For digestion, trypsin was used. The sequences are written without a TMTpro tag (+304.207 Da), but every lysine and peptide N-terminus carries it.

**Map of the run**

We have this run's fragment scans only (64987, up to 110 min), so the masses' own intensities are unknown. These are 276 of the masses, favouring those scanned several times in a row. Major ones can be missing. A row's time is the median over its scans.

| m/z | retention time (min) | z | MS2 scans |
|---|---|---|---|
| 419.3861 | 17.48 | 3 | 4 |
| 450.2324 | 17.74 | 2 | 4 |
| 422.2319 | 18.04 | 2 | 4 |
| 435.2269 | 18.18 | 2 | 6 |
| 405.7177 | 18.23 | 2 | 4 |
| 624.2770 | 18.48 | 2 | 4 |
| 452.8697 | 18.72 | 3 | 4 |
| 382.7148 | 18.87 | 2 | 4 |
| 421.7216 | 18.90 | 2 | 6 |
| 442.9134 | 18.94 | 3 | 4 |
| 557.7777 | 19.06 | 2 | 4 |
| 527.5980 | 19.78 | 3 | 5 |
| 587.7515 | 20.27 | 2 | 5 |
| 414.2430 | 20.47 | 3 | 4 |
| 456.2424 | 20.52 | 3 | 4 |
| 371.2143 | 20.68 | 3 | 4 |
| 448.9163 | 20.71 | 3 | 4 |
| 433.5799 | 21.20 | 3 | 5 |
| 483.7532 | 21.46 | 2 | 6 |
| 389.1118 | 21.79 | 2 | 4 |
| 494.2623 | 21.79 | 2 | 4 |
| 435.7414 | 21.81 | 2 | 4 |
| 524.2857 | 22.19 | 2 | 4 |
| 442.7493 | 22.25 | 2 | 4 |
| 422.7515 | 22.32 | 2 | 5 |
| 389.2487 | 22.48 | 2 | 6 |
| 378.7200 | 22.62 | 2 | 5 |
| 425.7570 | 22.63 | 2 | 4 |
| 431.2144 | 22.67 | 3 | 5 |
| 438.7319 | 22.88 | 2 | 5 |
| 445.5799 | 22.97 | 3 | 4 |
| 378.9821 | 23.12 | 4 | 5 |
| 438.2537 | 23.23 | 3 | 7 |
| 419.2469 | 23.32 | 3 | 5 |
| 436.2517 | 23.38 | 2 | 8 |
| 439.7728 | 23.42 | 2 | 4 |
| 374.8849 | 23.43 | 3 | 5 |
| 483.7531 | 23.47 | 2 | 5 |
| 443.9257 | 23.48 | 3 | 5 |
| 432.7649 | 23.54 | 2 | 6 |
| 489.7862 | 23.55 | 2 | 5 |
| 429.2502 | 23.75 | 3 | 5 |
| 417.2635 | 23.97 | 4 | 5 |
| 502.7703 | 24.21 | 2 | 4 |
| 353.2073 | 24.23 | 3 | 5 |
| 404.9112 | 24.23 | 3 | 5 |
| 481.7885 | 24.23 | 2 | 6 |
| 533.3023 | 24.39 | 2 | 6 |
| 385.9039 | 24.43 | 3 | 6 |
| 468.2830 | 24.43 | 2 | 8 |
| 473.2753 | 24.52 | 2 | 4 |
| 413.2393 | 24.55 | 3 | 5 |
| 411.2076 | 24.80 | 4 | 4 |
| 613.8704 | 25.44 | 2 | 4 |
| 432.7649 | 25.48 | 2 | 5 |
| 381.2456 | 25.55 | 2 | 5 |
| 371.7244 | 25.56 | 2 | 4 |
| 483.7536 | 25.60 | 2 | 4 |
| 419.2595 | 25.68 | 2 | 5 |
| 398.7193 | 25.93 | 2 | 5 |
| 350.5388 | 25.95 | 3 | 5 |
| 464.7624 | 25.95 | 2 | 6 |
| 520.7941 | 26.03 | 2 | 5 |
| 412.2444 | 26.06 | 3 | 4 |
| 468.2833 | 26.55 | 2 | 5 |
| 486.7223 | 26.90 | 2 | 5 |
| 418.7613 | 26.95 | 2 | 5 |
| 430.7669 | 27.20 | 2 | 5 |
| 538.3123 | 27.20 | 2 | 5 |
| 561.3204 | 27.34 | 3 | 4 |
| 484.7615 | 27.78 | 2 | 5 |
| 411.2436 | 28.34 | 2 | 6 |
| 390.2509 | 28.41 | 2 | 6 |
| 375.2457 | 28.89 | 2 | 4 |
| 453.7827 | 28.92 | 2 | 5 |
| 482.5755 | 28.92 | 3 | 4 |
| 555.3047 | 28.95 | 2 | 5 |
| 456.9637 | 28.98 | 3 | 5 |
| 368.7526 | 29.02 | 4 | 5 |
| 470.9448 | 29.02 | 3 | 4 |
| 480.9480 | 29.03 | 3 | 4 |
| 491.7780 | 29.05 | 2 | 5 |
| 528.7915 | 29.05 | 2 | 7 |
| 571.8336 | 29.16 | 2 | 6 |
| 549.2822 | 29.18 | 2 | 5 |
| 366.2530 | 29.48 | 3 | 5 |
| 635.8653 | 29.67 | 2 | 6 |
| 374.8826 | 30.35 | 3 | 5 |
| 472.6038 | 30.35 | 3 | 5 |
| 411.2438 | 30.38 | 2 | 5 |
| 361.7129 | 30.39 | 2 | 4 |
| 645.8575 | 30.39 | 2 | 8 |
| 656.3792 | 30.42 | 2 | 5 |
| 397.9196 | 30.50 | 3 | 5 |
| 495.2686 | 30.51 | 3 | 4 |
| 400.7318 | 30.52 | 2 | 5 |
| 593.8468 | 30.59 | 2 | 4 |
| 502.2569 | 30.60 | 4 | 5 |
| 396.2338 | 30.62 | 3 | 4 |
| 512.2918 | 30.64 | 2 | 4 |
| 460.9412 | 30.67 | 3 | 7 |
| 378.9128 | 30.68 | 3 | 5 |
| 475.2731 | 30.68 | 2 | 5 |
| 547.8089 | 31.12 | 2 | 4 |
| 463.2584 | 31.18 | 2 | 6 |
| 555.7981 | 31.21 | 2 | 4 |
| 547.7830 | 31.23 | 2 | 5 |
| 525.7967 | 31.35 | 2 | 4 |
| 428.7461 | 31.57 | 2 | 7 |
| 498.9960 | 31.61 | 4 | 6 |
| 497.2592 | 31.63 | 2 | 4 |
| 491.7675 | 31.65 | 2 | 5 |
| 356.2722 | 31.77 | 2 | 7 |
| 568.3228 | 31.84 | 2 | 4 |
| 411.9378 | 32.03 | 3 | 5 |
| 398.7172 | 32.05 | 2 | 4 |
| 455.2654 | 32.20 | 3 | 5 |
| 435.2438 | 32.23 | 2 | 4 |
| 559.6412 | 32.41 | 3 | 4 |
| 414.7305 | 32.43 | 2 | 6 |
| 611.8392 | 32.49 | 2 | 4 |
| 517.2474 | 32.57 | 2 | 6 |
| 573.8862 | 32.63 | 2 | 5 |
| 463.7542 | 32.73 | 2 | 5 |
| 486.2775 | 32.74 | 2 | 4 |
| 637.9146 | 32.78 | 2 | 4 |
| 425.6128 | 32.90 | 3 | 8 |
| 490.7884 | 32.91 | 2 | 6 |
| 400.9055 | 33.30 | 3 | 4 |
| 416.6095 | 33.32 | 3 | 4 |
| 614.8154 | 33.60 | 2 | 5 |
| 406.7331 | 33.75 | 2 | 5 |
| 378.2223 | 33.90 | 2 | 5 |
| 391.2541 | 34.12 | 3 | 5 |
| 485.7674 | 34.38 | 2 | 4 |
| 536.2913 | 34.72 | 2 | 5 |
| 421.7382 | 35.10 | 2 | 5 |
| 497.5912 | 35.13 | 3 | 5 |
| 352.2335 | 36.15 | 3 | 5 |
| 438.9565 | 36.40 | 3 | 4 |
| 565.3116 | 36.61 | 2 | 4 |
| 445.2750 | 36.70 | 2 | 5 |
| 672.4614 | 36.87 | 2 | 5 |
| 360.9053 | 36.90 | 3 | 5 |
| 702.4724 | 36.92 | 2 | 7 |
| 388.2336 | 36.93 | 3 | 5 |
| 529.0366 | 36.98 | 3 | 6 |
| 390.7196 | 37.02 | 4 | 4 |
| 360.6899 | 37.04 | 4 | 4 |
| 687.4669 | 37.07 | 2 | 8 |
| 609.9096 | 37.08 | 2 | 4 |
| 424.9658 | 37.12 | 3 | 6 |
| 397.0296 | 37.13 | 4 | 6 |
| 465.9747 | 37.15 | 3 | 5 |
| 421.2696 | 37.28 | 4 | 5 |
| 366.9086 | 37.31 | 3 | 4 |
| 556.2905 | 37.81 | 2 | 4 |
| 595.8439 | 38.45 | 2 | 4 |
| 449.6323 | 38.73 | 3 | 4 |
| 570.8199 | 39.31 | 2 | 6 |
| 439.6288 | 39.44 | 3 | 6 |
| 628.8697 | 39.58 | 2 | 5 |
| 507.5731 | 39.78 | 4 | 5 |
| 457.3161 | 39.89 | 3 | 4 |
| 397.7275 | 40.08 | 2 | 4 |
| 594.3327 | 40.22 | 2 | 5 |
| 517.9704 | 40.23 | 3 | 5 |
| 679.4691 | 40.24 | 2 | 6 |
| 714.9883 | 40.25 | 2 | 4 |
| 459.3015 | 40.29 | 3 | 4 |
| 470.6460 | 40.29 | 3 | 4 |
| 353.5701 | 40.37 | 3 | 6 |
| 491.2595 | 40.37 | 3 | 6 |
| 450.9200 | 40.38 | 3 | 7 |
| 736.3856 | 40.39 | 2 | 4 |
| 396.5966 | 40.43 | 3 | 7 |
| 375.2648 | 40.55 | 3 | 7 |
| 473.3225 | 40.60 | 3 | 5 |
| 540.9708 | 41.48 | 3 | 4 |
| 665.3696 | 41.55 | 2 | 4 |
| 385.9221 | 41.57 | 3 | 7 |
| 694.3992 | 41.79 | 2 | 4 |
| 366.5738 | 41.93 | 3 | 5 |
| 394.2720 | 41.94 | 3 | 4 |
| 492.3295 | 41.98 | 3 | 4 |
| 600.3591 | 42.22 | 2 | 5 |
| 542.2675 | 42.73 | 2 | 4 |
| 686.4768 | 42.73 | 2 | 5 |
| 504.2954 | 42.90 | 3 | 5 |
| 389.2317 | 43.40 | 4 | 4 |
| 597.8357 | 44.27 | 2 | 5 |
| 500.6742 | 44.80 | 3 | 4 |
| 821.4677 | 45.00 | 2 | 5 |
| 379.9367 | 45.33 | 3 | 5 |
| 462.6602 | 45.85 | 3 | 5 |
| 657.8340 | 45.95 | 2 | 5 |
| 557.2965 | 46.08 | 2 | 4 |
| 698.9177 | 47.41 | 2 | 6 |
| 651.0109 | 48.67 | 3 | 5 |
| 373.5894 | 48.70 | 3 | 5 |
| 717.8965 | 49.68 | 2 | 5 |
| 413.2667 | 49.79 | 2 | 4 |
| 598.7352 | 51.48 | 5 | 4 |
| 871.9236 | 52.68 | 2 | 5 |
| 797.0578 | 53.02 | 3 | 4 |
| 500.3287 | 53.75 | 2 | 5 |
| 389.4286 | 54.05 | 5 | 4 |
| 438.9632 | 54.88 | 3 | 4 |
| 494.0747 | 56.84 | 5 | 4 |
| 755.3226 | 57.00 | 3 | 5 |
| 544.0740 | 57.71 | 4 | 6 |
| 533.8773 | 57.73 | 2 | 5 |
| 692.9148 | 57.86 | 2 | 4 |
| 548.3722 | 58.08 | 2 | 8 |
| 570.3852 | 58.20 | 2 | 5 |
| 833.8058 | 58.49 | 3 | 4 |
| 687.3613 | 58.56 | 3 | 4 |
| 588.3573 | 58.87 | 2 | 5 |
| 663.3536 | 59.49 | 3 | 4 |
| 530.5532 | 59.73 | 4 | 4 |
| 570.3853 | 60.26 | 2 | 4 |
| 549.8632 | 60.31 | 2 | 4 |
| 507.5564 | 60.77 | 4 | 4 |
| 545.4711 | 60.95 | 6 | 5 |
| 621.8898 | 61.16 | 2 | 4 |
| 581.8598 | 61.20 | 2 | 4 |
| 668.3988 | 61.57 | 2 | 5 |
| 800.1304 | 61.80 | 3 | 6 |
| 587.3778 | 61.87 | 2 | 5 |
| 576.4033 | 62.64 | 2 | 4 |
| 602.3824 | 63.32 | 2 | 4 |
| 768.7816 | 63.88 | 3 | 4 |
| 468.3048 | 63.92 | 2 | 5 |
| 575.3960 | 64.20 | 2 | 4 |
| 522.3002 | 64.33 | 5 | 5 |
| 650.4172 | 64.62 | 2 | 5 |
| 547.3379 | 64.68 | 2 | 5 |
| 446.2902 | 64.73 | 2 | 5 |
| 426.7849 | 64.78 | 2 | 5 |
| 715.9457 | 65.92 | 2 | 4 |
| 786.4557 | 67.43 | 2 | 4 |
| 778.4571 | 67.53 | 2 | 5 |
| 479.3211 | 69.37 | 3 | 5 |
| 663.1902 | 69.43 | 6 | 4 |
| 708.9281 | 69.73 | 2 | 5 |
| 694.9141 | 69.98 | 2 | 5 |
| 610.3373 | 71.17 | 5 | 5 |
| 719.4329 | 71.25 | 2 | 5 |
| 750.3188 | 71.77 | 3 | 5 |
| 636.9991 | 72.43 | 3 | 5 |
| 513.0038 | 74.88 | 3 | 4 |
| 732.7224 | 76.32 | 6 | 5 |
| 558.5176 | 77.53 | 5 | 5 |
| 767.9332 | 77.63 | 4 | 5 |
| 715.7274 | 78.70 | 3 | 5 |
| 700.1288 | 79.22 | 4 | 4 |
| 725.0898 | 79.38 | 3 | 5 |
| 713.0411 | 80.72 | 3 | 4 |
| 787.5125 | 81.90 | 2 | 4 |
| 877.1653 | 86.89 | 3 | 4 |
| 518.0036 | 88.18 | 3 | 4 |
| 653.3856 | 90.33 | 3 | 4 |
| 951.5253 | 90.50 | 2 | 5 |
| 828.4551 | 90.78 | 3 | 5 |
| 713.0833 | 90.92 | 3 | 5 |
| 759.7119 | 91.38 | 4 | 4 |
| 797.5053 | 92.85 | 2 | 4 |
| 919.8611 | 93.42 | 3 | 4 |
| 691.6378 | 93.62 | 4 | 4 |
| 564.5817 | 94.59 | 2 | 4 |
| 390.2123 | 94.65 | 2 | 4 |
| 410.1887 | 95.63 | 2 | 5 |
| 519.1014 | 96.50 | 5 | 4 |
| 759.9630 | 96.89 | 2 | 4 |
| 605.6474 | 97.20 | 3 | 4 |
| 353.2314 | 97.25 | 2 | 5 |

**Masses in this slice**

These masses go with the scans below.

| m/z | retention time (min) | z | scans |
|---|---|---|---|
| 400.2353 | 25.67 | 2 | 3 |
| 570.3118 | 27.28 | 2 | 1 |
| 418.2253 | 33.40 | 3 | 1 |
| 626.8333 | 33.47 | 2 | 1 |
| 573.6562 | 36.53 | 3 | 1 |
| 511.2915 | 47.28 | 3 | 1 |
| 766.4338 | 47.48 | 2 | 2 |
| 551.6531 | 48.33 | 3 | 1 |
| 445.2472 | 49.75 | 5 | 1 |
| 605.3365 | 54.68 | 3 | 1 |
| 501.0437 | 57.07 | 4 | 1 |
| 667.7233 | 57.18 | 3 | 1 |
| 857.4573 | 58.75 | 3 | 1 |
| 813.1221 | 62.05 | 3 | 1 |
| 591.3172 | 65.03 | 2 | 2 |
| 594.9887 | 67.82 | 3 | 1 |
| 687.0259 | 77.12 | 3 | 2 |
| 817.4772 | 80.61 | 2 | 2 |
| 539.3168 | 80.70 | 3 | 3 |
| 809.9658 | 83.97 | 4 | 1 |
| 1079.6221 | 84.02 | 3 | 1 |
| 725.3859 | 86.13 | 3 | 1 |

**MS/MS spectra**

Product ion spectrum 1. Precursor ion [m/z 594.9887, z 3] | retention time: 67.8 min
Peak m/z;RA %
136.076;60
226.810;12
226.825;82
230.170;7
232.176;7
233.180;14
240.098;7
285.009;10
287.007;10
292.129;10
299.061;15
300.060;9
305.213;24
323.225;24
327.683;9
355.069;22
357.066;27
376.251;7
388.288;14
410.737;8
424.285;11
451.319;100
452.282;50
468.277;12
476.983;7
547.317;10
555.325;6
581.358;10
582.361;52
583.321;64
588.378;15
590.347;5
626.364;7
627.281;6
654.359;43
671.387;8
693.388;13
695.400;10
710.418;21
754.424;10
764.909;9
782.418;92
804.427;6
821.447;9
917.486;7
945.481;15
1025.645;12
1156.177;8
Likeliest peptide: FMAQYQQMK (near certain)
Fragment matches: 451.319 is y1 +K | 582.361 is y2 +M | 710.418 is y3 +Q | 452.282 is b1 +F | 583.321 is b2 +M | 654.359 is b3 +A | 782.418 is b4 +Q | 945.481 is b5 +Y | 693.388 is y3-NH3 | 821.447 is y4-NH3 | 424.285 is a1 | 555.325 is a2 | 626.364 is a3 | 754.424 is a4 | 917.486 is a5 | 292.129 is int. QY | 136.076 is immonium Y | 305.213 is intact tag

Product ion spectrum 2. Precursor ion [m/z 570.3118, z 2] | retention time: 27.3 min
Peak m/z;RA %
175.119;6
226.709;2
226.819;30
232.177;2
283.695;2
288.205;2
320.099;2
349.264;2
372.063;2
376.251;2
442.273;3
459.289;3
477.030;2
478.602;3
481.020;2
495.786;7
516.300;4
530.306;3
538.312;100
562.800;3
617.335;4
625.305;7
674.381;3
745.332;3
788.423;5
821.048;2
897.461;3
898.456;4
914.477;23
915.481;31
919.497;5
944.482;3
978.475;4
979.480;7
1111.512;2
Likeliest peptide: AM[+15.9949]SQNLR (very likely)
Fragment matches: 175.119 is y1 +R | 288.205 is y2 +L | 530.306 is y4 +QN | 617.335 is y5 +S | 376.251 is b1 +A | 459.289 is b2-CH4SO | 674.381 is b4-CH4SO | 788.423 is b5-CH4SO | 538.312 is prec-CH4SO(2+)

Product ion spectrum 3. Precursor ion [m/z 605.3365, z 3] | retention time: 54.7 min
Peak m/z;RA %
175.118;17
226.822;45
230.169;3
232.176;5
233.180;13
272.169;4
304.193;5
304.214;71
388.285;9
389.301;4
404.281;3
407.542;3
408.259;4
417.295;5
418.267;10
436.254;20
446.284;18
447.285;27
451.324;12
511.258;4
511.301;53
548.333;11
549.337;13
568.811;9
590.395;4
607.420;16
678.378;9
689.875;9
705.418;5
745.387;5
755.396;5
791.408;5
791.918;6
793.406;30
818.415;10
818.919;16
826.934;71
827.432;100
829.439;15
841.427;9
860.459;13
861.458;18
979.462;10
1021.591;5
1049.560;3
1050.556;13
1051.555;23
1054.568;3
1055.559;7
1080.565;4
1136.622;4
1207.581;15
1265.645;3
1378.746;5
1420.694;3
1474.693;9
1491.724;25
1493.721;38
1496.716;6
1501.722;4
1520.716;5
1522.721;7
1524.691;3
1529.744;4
Likeliest peptide: MIEDGELDKR (near certain)
Fragment matches: 175.118 is y1 +R | 607.420 is y2 +K | 304.214 is y2(2+) | 418.267 is y4(2+) +LD | 1021.591 is y6 +GE | 511.301 is y6(2+) | 1136.622 is y7 +D | 568.811 is y7(2+) | 1378.746 is y9 +IE | 689.875 is y9(2+) | 436.254 is b1 +M | 549.337 is b2 +I | 678.378 is b3 +E | 793.406 is b4 +D | 979.462 is b6 +GE | 1207.581 is b8 +LD | 590.395 is y2-NH3 | 705.418 is y3-NH3 | 408.259 is a1

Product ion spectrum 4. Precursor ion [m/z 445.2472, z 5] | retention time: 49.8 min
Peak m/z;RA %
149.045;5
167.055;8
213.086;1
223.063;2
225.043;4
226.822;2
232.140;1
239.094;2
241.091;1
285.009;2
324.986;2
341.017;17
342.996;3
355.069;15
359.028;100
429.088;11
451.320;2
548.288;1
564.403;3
Likeliest peptide: DRIDYQALPEHEK (toss-up)
Fragment matches: 451.320 is y1 +K | 548.288 is b6(2+)

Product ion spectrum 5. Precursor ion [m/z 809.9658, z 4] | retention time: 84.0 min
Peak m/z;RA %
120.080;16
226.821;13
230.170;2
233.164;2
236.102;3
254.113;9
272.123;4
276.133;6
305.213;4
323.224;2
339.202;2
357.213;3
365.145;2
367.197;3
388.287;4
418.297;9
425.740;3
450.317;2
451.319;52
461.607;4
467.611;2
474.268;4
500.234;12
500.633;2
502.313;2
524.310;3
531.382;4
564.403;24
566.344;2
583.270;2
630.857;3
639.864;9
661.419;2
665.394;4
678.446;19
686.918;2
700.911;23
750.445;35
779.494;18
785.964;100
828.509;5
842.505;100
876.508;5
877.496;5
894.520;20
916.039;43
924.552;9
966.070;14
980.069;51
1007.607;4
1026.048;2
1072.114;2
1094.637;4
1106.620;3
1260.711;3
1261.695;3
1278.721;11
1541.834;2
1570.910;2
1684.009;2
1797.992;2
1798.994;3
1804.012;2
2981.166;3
Likeliest peptide: LISASARPQTAVALFQPSSLDTNLK (near certain)
Fragment matches: 451.319 is y1 +K | 564.403 is y2 +L | 678.446 is y3 +N | 779.494 is y4 +T | 894.520 is y5 +D | 1007.607 is y6 +L | 1094.637 is y7 +S | 1278.721 is y9 +PS | 639.864 is y9(2+) | 418.297 is b1 +L | 531.382 is b2 +I | 502.313 is b7(2+) | 665.394 is b10(2+) +PQT | 700.911 is b11(2+) +A | 750.445 is b12(2+) +V | 1570.910 is b13 +A | 785.964 is b13(2+) | 1684.009 is b14 +L | 842.505 is b14(2+) | 916.039 is b15(2+) +F | 980.069 is b16(2+) +Q | 1072.114 is b18(2+) +PS | 661.419 is y3-NH3 | 876.508 is y5-H2O | 877.496 is y5-NH3 | 1260.711 is y9-H2O | 1261.695 is y9-NH3 | 630.857 is y9-H2O(2+) | 1106.620 is b19-H2O(2+) | 254.113 is int. PSS-H2O | 272.123 is int. PSS | 276.133 is int. FQ | 500.234 is int. PSSLD | 120.080 is immonium F | 305.213 is intact tag

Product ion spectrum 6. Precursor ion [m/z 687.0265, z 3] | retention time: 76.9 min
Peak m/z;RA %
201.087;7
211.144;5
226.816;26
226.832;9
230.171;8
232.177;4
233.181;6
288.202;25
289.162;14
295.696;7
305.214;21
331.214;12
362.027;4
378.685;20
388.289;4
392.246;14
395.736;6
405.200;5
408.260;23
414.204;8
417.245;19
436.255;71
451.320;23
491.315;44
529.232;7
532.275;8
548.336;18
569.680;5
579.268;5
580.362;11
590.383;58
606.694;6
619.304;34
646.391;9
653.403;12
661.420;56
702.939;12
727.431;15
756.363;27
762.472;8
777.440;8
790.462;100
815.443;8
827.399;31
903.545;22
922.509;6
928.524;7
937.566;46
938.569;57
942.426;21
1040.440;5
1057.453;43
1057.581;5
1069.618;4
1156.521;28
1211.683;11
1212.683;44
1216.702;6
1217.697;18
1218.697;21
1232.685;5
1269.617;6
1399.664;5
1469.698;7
Likeliest peptide: SVVAELVDDAHSDELR (near certain)
Fragment matches: 288.202 is y2 +LR | 417.245 is y3 +E | 532.275 is y4 +D | 619.304 is y5 +S | 756.363 is y6 +H | 378.685 is y6(2+) | 827.399 is y7 +A | 414.204 is y7(2+) | 942.426 is y8 +D | 1057.453 is y9 +D | 529.232 is y9(2+) | 1156.521 is y10 +V | 1269.617 is y11 +L | 1469.698 is y13 +AE | 392.246 is b1 +S | 491.315 is b2 +V | 590.383 is b3 +V | 661.420 is b4 +A | 790.462 is b5 +E | 903.545 is b6 +L | 405.200 is y7-H2O(2+) | 762.472 is a5 | 201.087 is int. AE | 305.214 is intact tag

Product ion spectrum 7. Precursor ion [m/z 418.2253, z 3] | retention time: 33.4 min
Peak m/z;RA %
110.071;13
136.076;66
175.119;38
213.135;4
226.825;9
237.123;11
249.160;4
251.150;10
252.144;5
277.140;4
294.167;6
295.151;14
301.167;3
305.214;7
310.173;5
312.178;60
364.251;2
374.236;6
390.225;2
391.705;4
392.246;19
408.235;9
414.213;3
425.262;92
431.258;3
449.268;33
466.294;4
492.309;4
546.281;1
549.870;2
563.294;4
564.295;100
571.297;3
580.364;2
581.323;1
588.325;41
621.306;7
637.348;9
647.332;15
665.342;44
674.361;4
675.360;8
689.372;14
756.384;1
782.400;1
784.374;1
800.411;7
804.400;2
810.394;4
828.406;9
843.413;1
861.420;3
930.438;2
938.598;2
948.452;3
Likeliest peptide: SGDTYLHR (near certain)
Fragment matches: 175.119 is y1 +R | 312.178 is y2 +H | 425.262 is y3 +L | 213.135 is y3(2+) | 588.325 is y4 +Y | 689.372 is y5 +T | 804.400 is y6 +D | 861.420 is y7 +G | 392.246 is b1 +S | 449.268 is b2 +G | 564.295 is b3 +D | 665.342 is b4 +T | 828.406 is b5 +Y | 294.167 is y2-H2O | 295.151 is y2-NH3 | 408.235 is y3-NH3 | 571.297 is y4-NH3 | 843.413 is y7-H2O | 431.258 is b2-H2O | 546.281 is b3-H2O | 647.332 is b4-H2O | 810.394 is b5-H2O | 364.251 is a1 | 637.348 is a4 | 800.411 is a5 | 251.150 is int. LH | 414.213 is int. YLH | 110.071 is immonium H | 136.076 is immonium Y | 305.214 is intact tag

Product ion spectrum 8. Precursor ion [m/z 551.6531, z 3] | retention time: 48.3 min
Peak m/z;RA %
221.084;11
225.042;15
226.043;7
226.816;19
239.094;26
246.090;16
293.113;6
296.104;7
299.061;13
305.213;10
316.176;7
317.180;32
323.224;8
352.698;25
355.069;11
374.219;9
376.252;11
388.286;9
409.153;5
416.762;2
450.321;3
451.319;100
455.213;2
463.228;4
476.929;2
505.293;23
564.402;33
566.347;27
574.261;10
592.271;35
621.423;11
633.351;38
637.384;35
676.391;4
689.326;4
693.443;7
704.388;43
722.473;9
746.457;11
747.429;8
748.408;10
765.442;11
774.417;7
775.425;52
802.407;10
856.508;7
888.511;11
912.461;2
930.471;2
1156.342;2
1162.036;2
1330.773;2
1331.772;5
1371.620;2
Likeliest peptide: AEQAALQADK (near certain)
Fragment matches: 451.319 is y1 +K | 566.347 is y2 +D | 637.384 is y3 +A | 765.442 is y4 +Q | 376.252 is b1 +A | 505.293 is b2 +E | 633.351 is b3 +Q | 704.388 is b4 +A | 775.425 is b5 +A | 888.511 is b6 +L | 747.429 is y4-H2O | 748.408 is y4-NH3 | 374.219 is y4-H2O(2+) | 676.391 is a4 | 305.213 is intact tag

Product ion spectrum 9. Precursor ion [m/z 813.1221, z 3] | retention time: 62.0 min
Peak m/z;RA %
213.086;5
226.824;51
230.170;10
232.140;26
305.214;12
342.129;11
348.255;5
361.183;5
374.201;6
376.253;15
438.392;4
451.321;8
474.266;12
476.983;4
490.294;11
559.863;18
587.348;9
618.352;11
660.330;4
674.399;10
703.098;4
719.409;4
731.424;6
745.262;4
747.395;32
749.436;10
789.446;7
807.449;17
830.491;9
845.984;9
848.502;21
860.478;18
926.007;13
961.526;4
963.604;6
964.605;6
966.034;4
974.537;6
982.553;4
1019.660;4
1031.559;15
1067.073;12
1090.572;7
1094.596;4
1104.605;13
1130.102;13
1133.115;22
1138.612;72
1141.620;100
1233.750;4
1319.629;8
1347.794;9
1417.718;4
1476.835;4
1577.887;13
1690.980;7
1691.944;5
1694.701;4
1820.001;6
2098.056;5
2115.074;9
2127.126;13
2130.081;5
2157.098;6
Likeliest peptide: ANQEITENDVKIIEGR (near certain)
Fragment matches: 232.140 is y2 +GR | 361.183 is y3 +E | 474.266 is y4 +I | 587.348 is y5 +I | 1019.660 is y6 +K | 559.863 is y7(2+) +V | 1233.750 is y8 +D | 1347.794 is y9 +N | 674.399 is y9(2+) | 1476.835 is y10 +E | 1577.887 is y11 +T | 789.446 is y11(2+) | 1690.980 is y12 +I | 845.984 is y12(2+) | 1820.001 is y13 +E | 974.537 is y14(2+) +Q | 1031.559 is y15(2+) +N | 376.253 is b1 +A | 490.294 is b2 +N | 618.352 is b3 +Q | 747.395 is b4 +E | 860.478 is b5 +I | 961.526 is b6 +T | 1090.572 is b7 +E | 1319.629 is b9 +ND | 926.007 is b11(2+) +VK | 982.553 is b12(2+) +I | 966.034 is y14-NH3(2+) | 1094.596 is b14-H2O(2+) | 348.255 is a1 | 807.449 is prec-NH3(3+) | 305.214 is intact tag

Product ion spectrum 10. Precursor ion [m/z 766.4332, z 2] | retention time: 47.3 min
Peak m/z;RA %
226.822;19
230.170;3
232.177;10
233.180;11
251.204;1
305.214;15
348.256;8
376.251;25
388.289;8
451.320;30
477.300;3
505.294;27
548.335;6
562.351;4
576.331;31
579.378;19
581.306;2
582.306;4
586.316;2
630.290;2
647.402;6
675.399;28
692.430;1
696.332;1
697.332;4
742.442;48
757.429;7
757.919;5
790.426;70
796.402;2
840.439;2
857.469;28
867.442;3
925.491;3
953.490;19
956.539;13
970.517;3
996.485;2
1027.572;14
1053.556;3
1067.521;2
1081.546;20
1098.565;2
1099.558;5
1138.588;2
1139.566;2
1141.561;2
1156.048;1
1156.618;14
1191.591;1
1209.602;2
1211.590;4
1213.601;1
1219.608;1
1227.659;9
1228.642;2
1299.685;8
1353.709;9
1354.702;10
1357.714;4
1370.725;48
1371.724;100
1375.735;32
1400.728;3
Likeliest peptide: AEAVDYQK (near certain)
Fragment matches: 451.320 is y1 +K | 579.378 is y2 +Q | 742.442 is y3 +Y | 857.469 is y4 +D | 956.539 is y5 +V | 1027.572 is y6 +A | 1156.618 is y7 +E | 376.251 is b1 +A | 505.294 is b2 +E | 576.331 is b3 +A | 675.399 is b4 +V | 790.426 is b5 +D | 953.490 is b6 +Y | 1081.546 is b7 +Q | 562.351 is y2-NH3 | 840.439 is y4-NH3 | 348.256 is a1 | 477.300 is a2 | 548.335 is a3 | 647.402 is a4 | 925.491 is a6 | 1053.556 is a7 | 757.429 is prec-H2O(2+) | 757.919 is prec-NH3(2+) | 305.214 is intact tag

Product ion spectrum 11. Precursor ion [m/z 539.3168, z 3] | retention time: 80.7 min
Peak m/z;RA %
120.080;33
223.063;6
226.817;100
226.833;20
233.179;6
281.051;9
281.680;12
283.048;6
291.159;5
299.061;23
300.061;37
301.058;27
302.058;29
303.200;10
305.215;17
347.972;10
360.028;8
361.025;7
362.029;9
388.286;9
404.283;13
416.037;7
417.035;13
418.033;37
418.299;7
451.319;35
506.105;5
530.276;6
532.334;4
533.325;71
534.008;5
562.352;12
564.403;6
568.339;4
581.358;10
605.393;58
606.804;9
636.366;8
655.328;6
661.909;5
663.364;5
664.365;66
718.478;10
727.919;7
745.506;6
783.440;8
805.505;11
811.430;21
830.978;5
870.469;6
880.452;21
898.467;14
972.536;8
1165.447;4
Likeliest peptide: VEMFSLAT[-18.0106]K (very likely)
Fragment matches: 451.319 is y1 +K | 605.393 is y3 +AT[-18.0106] | 303.200 is y3(2+) | 718.478 is y4 +L | 805.505 is y5 +S | 404.283 is b1 +V | 533.325 is b2 +E | 664.365 is b3 +M | 811.430 is b4 +F | 898.467 is b5 +S | 880.452 is b5-H2O | 636.366 is a3 | 783.440 is a4 | 870.469 is a5 | 120.080 is immonium F | 305.215 is intact tag

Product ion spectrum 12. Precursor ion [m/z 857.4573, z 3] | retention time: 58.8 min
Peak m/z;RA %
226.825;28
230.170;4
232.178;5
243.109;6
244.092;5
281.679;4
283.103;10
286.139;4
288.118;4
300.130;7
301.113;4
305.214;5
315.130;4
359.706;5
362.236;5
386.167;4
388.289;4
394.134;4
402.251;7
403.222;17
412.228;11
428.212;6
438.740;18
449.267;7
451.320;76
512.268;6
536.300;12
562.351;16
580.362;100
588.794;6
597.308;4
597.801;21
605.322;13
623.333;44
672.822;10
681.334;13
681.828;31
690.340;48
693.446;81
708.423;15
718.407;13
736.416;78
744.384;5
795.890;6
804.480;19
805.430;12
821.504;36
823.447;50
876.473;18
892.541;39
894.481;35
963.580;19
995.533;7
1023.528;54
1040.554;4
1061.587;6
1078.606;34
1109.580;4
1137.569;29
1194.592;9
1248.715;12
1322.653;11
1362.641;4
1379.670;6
Likeliest peptide: GSSSISAENGQGIDAAQLEK (near certain)
Fragment matches: 451.320 is y1 +K | 580.362 is y2 +E | 693.446 is y3 +L | 821.504 is y4 +Q | 892.541 is y5 +A | 963.580 is y6 +A | 1078.606 is y7 +D | 1248.715 is y9 +GI | 362.236 is b1 +G | 449.267 is b2 +S | 536.300 is b3 +S | 623.333 is b4 +S | 736.416 is b5 +I | 823.447 is b6 +S | 894.481 is b7 +A | 1023.528 is b8 +E | 1137.569 is b9 +N | 1194.592 is b10 +G | 1322.653 is b11 +Q | 1379.670 is b12 +G | 562.351 is y2-H2O | 281.679 is y2-H2O(2+) | 804.480 is y4-NH3 | 402.251 is y4-H2O(2+) | 1061.587 is y7-NH3 | 605.322 is b4-H2O | 718.407 is b5-H2O | 805.430 is b6-H2O | 876.473 is b7-H2O | 1362.641 is b12-NH3 | 708.423 is a5 | 995.533 is a8 | 1109.580 is a9 | 243.109 is int. GQG | 244.092 is int. EN | 283.103 is int. ENG-H2O | 286.139 is int. GID | 288.118 is int. SAE | 300.130 is int. NGQ | 301.113 is int. ENG | 315.130 is int. AEN | 386.167 is int. DAAQ | 305.214 is intact tag

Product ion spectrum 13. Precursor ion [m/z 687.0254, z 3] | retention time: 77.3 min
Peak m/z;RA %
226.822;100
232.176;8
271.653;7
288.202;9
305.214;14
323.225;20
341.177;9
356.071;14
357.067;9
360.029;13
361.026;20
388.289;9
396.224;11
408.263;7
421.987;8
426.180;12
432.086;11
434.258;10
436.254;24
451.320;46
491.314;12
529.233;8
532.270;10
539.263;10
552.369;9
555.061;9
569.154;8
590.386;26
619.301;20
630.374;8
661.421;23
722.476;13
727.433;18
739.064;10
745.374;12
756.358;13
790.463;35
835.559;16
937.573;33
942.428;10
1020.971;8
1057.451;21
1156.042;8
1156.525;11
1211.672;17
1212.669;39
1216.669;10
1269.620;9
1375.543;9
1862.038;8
Same precursor as scan 6 and at about the same time. Recurring here: that scan's y4, y5, y6, y8, y9, y9(2+), y10 and y11.
Likeliest peptide: SVVAELVDDAHSDELR (near certain)
Fragment matches: 288.202 is y2 +LR | 532.270 is y4 +DE | 619.301 is y5 +S | 756.358 is y6 +H | 942.428 is y8 +DA | 1057.451 is y9 +D | 529.233 is y9(2+) | 1156.525 is y10 +V | 1269.620 is y11 +L | 491.314 is b2 +SV | 590.386 is b3 +V | 661.421 is b4 +A | 790.463 is b5 +E | 305.214 is intact tag

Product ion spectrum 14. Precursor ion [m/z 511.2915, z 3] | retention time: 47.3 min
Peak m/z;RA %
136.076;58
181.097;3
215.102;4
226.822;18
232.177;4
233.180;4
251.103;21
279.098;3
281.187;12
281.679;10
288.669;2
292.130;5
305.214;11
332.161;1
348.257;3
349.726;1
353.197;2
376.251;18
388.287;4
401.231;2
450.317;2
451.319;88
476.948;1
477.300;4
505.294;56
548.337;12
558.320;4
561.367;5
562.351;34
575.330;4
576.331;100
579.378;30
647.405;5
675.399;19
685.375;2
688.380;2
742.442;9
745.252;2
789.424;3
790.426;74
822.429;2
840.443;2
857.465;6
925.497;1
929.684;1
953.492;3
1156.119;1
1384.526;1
Same neutral mass as scan 10, in a different charge state and at about the same time. Recurring here: that scan's b3, b4, b5, b6, y1, y2, y3 and y4.
Likeliest peptide: AEAVDYQK (near certain)
Fragment matches: 451.319 is y1 +K | 579.378 is y2 +Q | 742.442 is y3 +Y | 857.465 is y4 +D | 376.251 is b1 +A | 505.294 is b2 +E | 576.331 is b3 +A | 675.399 is b4 +V | 790.426 is b5 +D | 953.492 is b6 +Y | 561.367 is y2-H2O | 562.351 is y2-NH3 | 281.679 is y2-NH3(2+) | 840.443 is y4-NH3 | 558.320 is b3-H2O | 348.257 is a1 | 477.300 is a2 | 548.337 is a3 | 647.405 is a4 | 925.497 is a6 | 215.102 is int. VD | 251.103 is int. DY-CO | 279.098 is int. DY | 292.130 is int. YQ | 136.076 is immonium Y | 305.214 is intact tag

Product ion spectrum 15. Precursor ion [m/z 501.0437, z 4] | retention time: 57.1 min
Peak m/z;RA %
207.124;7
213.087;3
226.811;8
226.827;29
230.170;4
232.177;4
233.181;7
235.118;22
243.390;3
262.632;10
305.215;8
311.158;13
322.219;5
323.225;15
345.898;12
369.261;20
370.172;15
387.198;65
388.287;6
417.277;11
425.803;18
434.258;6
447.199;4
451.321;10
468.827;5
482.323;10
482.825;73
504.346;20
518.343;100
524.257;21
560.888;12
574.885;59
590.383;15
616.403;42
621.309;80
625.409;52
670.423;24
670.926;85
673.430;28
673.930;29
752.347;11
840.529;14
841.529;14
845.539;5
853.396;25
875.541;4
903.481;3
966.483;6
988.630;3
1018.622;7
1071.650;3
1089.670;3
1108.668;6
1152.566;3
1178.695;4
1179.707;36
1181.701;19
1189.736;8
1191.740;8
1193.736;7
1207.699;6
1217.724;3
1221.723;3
Likeliest peptide: KLNALTMPHPDR (near certain)
Fragment matches: 387.198 is y3 +PDR | 524.257 is y4 +H | 262.632 is y4(2+) | 621.309 is y5 +P | 311.158 is y5(2+) | 752.347 is y6 +M | 853.396 is y7 +T | 966.483 is y8 +L | 369.261 is b1(2+) +K | 425.803 is b2(2+) +L | 482.825 is b3(2+) +N | 518.343 is b4(2+) +A | 574.885 is b5(2+) +L | 625.409 is b6(2+) +T | 370.172 is y3-NH3 | 616.403 is b6-H2O(2+) | 207.124 is int. PH-CO | 213.087 is int. PD | 235.118 is int. PH | 447.199 is int. PHPD | 305.215 is intact tag

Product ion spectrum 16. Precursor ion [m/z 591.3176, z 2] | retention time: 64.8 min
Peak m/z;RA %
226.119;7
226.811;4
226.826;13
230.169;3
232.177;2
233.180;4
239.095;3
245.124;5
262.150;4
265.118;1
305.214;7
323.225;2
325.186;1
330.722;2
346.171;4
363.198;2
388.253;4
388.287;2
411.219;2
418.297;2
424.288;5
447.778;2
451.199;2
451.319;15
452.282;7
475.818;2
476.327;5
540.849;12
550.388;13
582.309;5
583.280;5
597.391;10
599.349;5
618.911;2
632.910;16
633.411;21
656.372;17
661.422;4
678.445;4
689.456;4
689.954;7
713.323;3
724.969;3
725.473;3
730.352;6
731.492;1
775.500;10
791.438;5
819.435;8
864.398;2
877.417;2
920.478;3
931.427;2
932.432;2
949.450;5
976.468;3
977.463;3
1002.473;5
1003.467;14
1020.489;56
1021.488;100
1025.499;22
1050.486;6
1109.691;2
Likeliest peptide: FFGYTSR (near certain)
Fragment matches: 262.150 is y2 +SR | 363.198 is y3 +T | 583.280 is y5 +GY | 730.352 is y6 +F | 452.282 is b1 +F | 599.349 is b2 +F | 656.372 is b3 +G | 819.435 is b4 +Y | 920.478 is b5 +T | 245.124 is y2-NH3 | 346.171 is y3-NH3 | 713.323 is y6-NH3 | 424.288 is a1 | 791.438 is a4 | 582.309 is prec-H2O(2+) | 305.214 is intact tag

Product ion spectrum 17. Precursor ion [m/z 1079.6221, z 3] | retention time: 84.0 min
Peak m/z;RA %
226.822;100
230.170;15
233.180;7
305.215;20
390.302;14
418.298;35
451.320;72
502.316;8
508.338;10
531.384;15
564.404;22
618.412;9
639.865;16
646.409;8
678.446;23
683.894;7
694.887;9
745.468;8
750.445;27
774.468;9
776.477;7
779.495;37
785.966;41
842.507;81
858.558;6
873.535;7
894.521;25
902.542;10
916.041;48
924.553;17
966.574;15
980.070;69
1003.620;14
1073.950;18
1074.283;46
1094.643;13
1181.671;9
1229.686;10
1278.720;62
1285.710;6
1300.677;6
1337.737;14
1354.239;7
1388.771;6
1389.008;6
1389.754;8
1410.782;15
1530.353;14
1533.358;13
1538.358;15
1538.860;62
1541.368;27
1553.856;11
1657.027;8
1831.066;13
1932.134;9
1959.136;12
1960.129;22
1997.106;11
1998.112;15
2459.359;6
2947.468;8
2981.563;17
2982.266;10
Same neutral mass as scan 5, at another charge and at about the same time. Shared peaks include scan 5's y1, y2, y3, y4, y5, y7, y9 and y9(2+).
Likeliest peptide: LISASARPQTAVALFQPSSLDTNLK (near certain)
Fragment matches: 451.320 is y1 +K | 564.404 is y2 +L | 678.446 is y3 +N | 779.495 is y4 +T | 894.521 is y5 +D | 1094.643 is y7 +SL | 1181.671 is y8 +S | 1278.720 is y9 +P | 639.865 is y9(2+) | 1553.856 is y11 +FQ | 418.298 is b1 +L | 531.384 is b2 +I | 618.412 is b3 +S | 776.477 is b5 +AS | 1003.620 is b7 +AR | 502.316 is b7(2+) | 750.445 is b12(2+) | 785.966 is b13(2+) +A | 842.507 is b14(2+) +L | 1831.066 is b15 +F | 916.041 is b15(2+) | 1959.136 is b16 +Q | 980.070 is b16(2+) | 1229.686 is b21(2+) | 1388.771 is y10-H2O | 1389.754 is y10-NH3 | 694.887 is y10-H2O(2+) | 390.302 is a1 | 1073.950 is prec-NH3(3+) | 305.215 is intact tag | 1074.283 is prec-NH3(3+) iso1 | 1960.129 is b16 iso1

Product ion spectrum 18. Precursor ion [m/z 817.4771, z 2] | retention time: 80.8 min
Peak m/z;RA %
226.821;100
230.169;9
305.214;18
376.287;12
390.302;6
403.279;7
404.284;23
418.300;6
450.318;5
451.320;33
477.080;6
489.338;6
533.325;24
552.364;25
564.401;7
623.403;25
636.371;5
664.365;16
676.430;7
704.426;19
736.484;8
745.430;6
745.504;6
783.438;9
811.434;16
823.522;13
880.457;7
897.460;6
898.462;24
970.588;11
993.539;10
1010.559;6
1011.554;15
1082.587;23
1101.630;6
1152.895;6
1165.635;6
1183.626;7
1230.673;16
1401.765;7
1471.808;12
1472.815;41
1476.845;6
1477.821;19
Compared with scan 11, the neutral mass is about 18.01 Da heavier. Shared peaks include scan 11's b1, b2, b3, b4, b5 and y1. Shifted by that mass: scan 11's y3 to 623.403, y4 to 736.484, y5 to 823.522.
Likeliest peptide: VEMFSLATK (near certain)
Fragment matches: 451.320 is y1 +K | 552.364 is y2 +T | 623.403 is y3 +A | 736.484 is y4 +L | 823.522 is y5 +S | 970.588 is y6 +F | 1101.630 is y7 +M | 1230.673 is y8 +E | 404.284 is b1 +V | 533.325 is b2 +E | 664.365 is b3 +M | 811.434 is b4 +F | 898.462 is b5 +S | 1011.554 is b6 +L | 1082.587 is b7 +A | 1183.626 is b8 +T | 880.457 is b5-H2O | 993.539 is b6-H2O | 1165.635 is b8-H2O | 376.287 is a1 | 636.371 is a3 | 783.438 is a4 | 305.214 is intact tag

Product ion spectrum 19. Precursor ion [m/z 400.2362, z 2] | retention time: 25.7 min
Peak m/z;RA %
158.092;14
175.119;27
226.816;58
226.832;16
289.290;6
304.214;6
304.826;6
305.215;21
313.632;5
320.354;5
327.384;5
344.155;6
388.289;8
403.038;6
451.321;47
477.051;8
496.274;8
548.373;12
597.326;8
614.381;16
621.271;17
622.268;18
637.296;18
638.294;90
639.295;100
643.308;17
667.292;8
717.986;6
Likeliest peptide: unknown

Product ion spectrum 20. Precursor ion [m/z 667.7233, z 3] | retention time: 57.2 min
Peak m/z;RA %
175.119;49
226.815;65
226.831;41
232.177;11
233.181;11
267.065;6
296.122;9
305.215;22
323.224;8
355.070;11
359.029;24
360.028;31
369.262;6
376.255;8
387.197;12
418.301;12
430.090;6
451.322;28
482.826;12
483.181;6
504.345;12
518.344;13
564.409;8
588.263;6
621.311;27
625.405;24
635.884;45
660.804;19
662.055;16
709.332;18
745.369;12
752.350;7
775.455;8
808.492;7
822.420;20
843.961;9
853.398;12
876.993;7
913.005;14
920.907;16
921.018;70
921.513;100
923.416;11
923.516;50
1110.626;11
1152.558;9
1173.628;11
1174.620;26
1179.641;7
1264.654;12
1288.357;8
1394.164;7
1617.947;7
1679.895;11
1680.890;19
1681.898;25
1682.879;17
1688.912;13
The same neutral mass as scan 15, at another charge and at about the same time. Recurring here: that scan's b1(2+), b3(2+), b4(2+), b6(2+), y3, y5, y6 and y7.
Likeliest peptide: KLNALTMPHPDR (near certain)
Fragment matches: 175.119 is y1 +R | 387.197 is y3 +PD | 621.311 is y5 +PH | 752.350 is y6 +M | 853.398 is y7 +T | 1264.654 is y11 | 369.262 is b1(2+) +K | 482.826 is b3(2+) +LN | 518.344 is b4(2+) +A | 625.405 is b6(2+) +LT | 305.215 is intact tag

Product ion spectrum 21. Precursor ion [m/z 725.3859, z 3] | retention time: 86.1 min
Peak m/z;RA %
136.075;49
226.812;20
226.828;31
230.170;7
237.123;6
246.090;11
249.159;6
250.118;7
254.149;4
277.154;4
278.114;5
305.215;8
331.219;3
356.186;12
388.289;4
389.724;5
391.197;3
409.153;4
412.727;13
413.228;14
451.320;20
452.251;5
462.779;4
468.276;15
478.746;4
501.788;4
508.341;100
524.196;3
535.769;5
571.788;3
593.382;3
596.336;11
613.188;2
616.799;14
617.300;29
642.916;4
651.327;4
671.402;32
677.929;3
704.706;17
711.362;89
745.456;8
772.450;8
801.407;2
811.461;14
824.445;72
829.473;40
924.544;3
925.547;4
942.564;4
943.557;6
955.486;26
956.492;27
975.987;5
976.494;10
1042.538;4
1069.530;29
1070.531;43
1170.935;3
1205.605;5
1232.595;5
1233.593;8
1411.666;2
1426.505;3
Likeliest peptide: YQDLMNYLGTYGK (near certain)
Fragment matches: 451.320 is y1 +K | 508.341 is y2 +G | 671.402 is y3 +Y | 772.450 is y4 +T | 829.473 is y5 +G | 942.564 is y6 +L | 468.276 is b1 +Y | 596.336 is b2 +Q | 711.362 is b3 +D | 824.445 is b4 +L | 955.486 is b5 +M | 1069.530 is b6 +N | 1232.595 is b7 +Y | 811.461 is y5-H2O | 924.544 is y6-H2O | 462.779 is y6-H2O(2+) | 246.090 is int. MN | 249.159 is int. YL-CO | 250.118 is int. NY-CO | 277.154 is int. YL | 278.114 is int. NY | 391.197 is int. NYL | 409.153 is int. MNY | 136.075 is immonium Y | 305.215 is intact tag | 956.492 is b5 iso1

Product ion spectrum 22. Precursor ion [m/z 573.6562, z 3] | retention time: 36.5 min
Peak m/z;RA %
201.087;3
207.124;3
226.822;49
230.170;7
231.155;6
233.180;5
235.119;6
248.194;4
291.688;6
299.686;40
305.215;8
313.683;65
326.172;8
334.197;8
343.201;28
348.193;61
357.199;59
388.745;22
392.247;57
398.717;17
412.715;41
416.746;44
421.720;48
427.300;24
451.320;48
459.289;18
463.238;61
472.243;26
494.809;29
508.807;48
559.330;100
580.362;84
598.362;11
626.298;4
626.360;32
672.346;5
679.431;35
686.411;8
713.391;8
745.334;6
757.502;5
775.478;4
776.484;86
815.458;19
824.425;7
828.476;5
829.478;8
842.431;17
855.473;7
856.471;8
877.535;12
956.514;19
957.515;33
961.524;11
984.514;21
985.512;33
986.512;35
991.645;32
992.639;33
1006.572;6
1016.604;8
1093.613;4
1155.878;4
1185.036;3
Likeliest peptide: SPHSETPVEK (near certain)
Fragment matches: 451.320 is y1 +K | 580.362 is y2 +E | 679.431 is y3 +V | 776.484 is y4 +P | 388.745 is y4(2+) | 877.535 is y5 +T | 1006.572 is y6 +E | 1093.613 is y7 +S | 392.247 is b1 +S | 626.360 is b3 +PH | 313.683 is b3(2+) | 713.391 is b4 +S | 357.199 is b4(2+) | 842.431 is b5 +E | 421.720 is b5(2+) | 472.243 is b6(2+) +T | 348.193 is b4-H2O(2+) | 824.425 is b5-H2O | 412.715 is b5-H2O(2+) | 463.238 is b6-H2O(2+) | 598.362 is a3 | 207.124 is int. PH-CO | 235.119 is int. PH | 326.172 is int. PVE | 305.215 is intact tag

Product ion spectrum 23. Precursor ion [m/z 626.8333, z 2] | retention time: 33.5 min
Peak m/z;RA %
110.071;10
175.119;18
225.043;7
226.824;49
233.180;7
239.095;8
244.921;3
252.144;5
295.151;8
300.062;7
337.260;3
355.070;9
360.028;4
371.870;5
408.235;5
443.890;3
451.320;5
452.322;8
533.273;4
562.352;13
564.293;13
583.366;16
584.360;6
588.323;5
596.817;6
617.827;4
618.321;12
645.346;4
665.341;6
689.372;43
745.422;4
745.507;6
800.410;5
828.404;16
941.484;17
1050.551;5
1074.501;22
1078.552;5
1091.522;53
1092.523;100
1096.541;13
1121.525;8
Same neutral mass as scan 7, in a different charge state and at about the same time. Shared peaks include that scan's b3, b4, b5, y1, y4 and y5.
Likeliest peptide: SGDTYLHR (near certain)
Fragment matches: 175.119 is y1 +R | 588.323 is y4 +YLH | 689.372 is y5 +T | 564.293 is b3 +SGD | 665.341 is b4 +T | 828.404 is b5 +Y | 941.484 is b6 +L | 1078.552 is b7 +H | 295.151 is y2-NH3 | 408.235 is y3-NH3 | 800.410 is a5 | 1050.551 is a7 | 617.827 is prec-H2O(2+) | 618.321 is prec-NH3(2+) | 110.071 is immonium H

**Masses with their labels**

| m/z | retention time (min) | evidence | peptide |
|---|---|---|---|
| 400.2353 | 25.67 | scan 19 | unknown |
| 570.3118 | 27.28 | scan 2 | AM[+15.9949]SQNLR |
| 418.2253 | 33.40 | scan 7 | SGDTYLHR |
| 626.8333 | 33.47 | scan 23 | SGDTYLHR |
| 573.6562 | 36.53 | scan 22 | SPHSETPVEK |
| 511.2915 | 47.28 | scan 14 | AEAVDYQK |
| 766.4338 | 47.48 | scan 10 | AEAVDYQK |
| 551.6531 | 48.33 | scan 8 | AEQAALQADK |
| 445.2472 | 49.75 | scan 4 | DRIDYQALPEHEK (uncertain) |
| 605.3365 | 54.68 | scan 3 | MIEDGELDKR |
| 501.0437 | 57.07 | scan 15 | KLNALTMPHPDR |
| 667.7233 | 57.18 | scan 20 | KLNALTMPHPDR |
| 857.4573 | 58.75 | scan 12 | GSSSISAENGQGIDAAQLEK |
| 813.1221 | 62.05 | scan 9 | ANQEITENDVKIIEGR |
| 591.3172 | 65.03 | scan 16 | FFGYTSR |
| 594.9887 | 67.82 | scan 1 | FMAQYQQMK |
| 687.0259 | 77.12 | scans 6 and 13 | SVVAELVDDAHSDELR |
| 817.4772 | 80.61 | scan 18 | VEMFSLATK |
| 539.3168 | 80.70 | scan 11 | VEMFSLAT[-18.0106]K |
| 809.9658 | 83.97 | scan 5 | LISASARPQTAVALFQPSSLDTNLK |
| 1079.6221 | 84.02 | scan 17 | LISASARPQTAVALFQPSSLDTNLK |
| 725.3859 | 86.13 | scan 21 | YQDLMNYLGTYGK |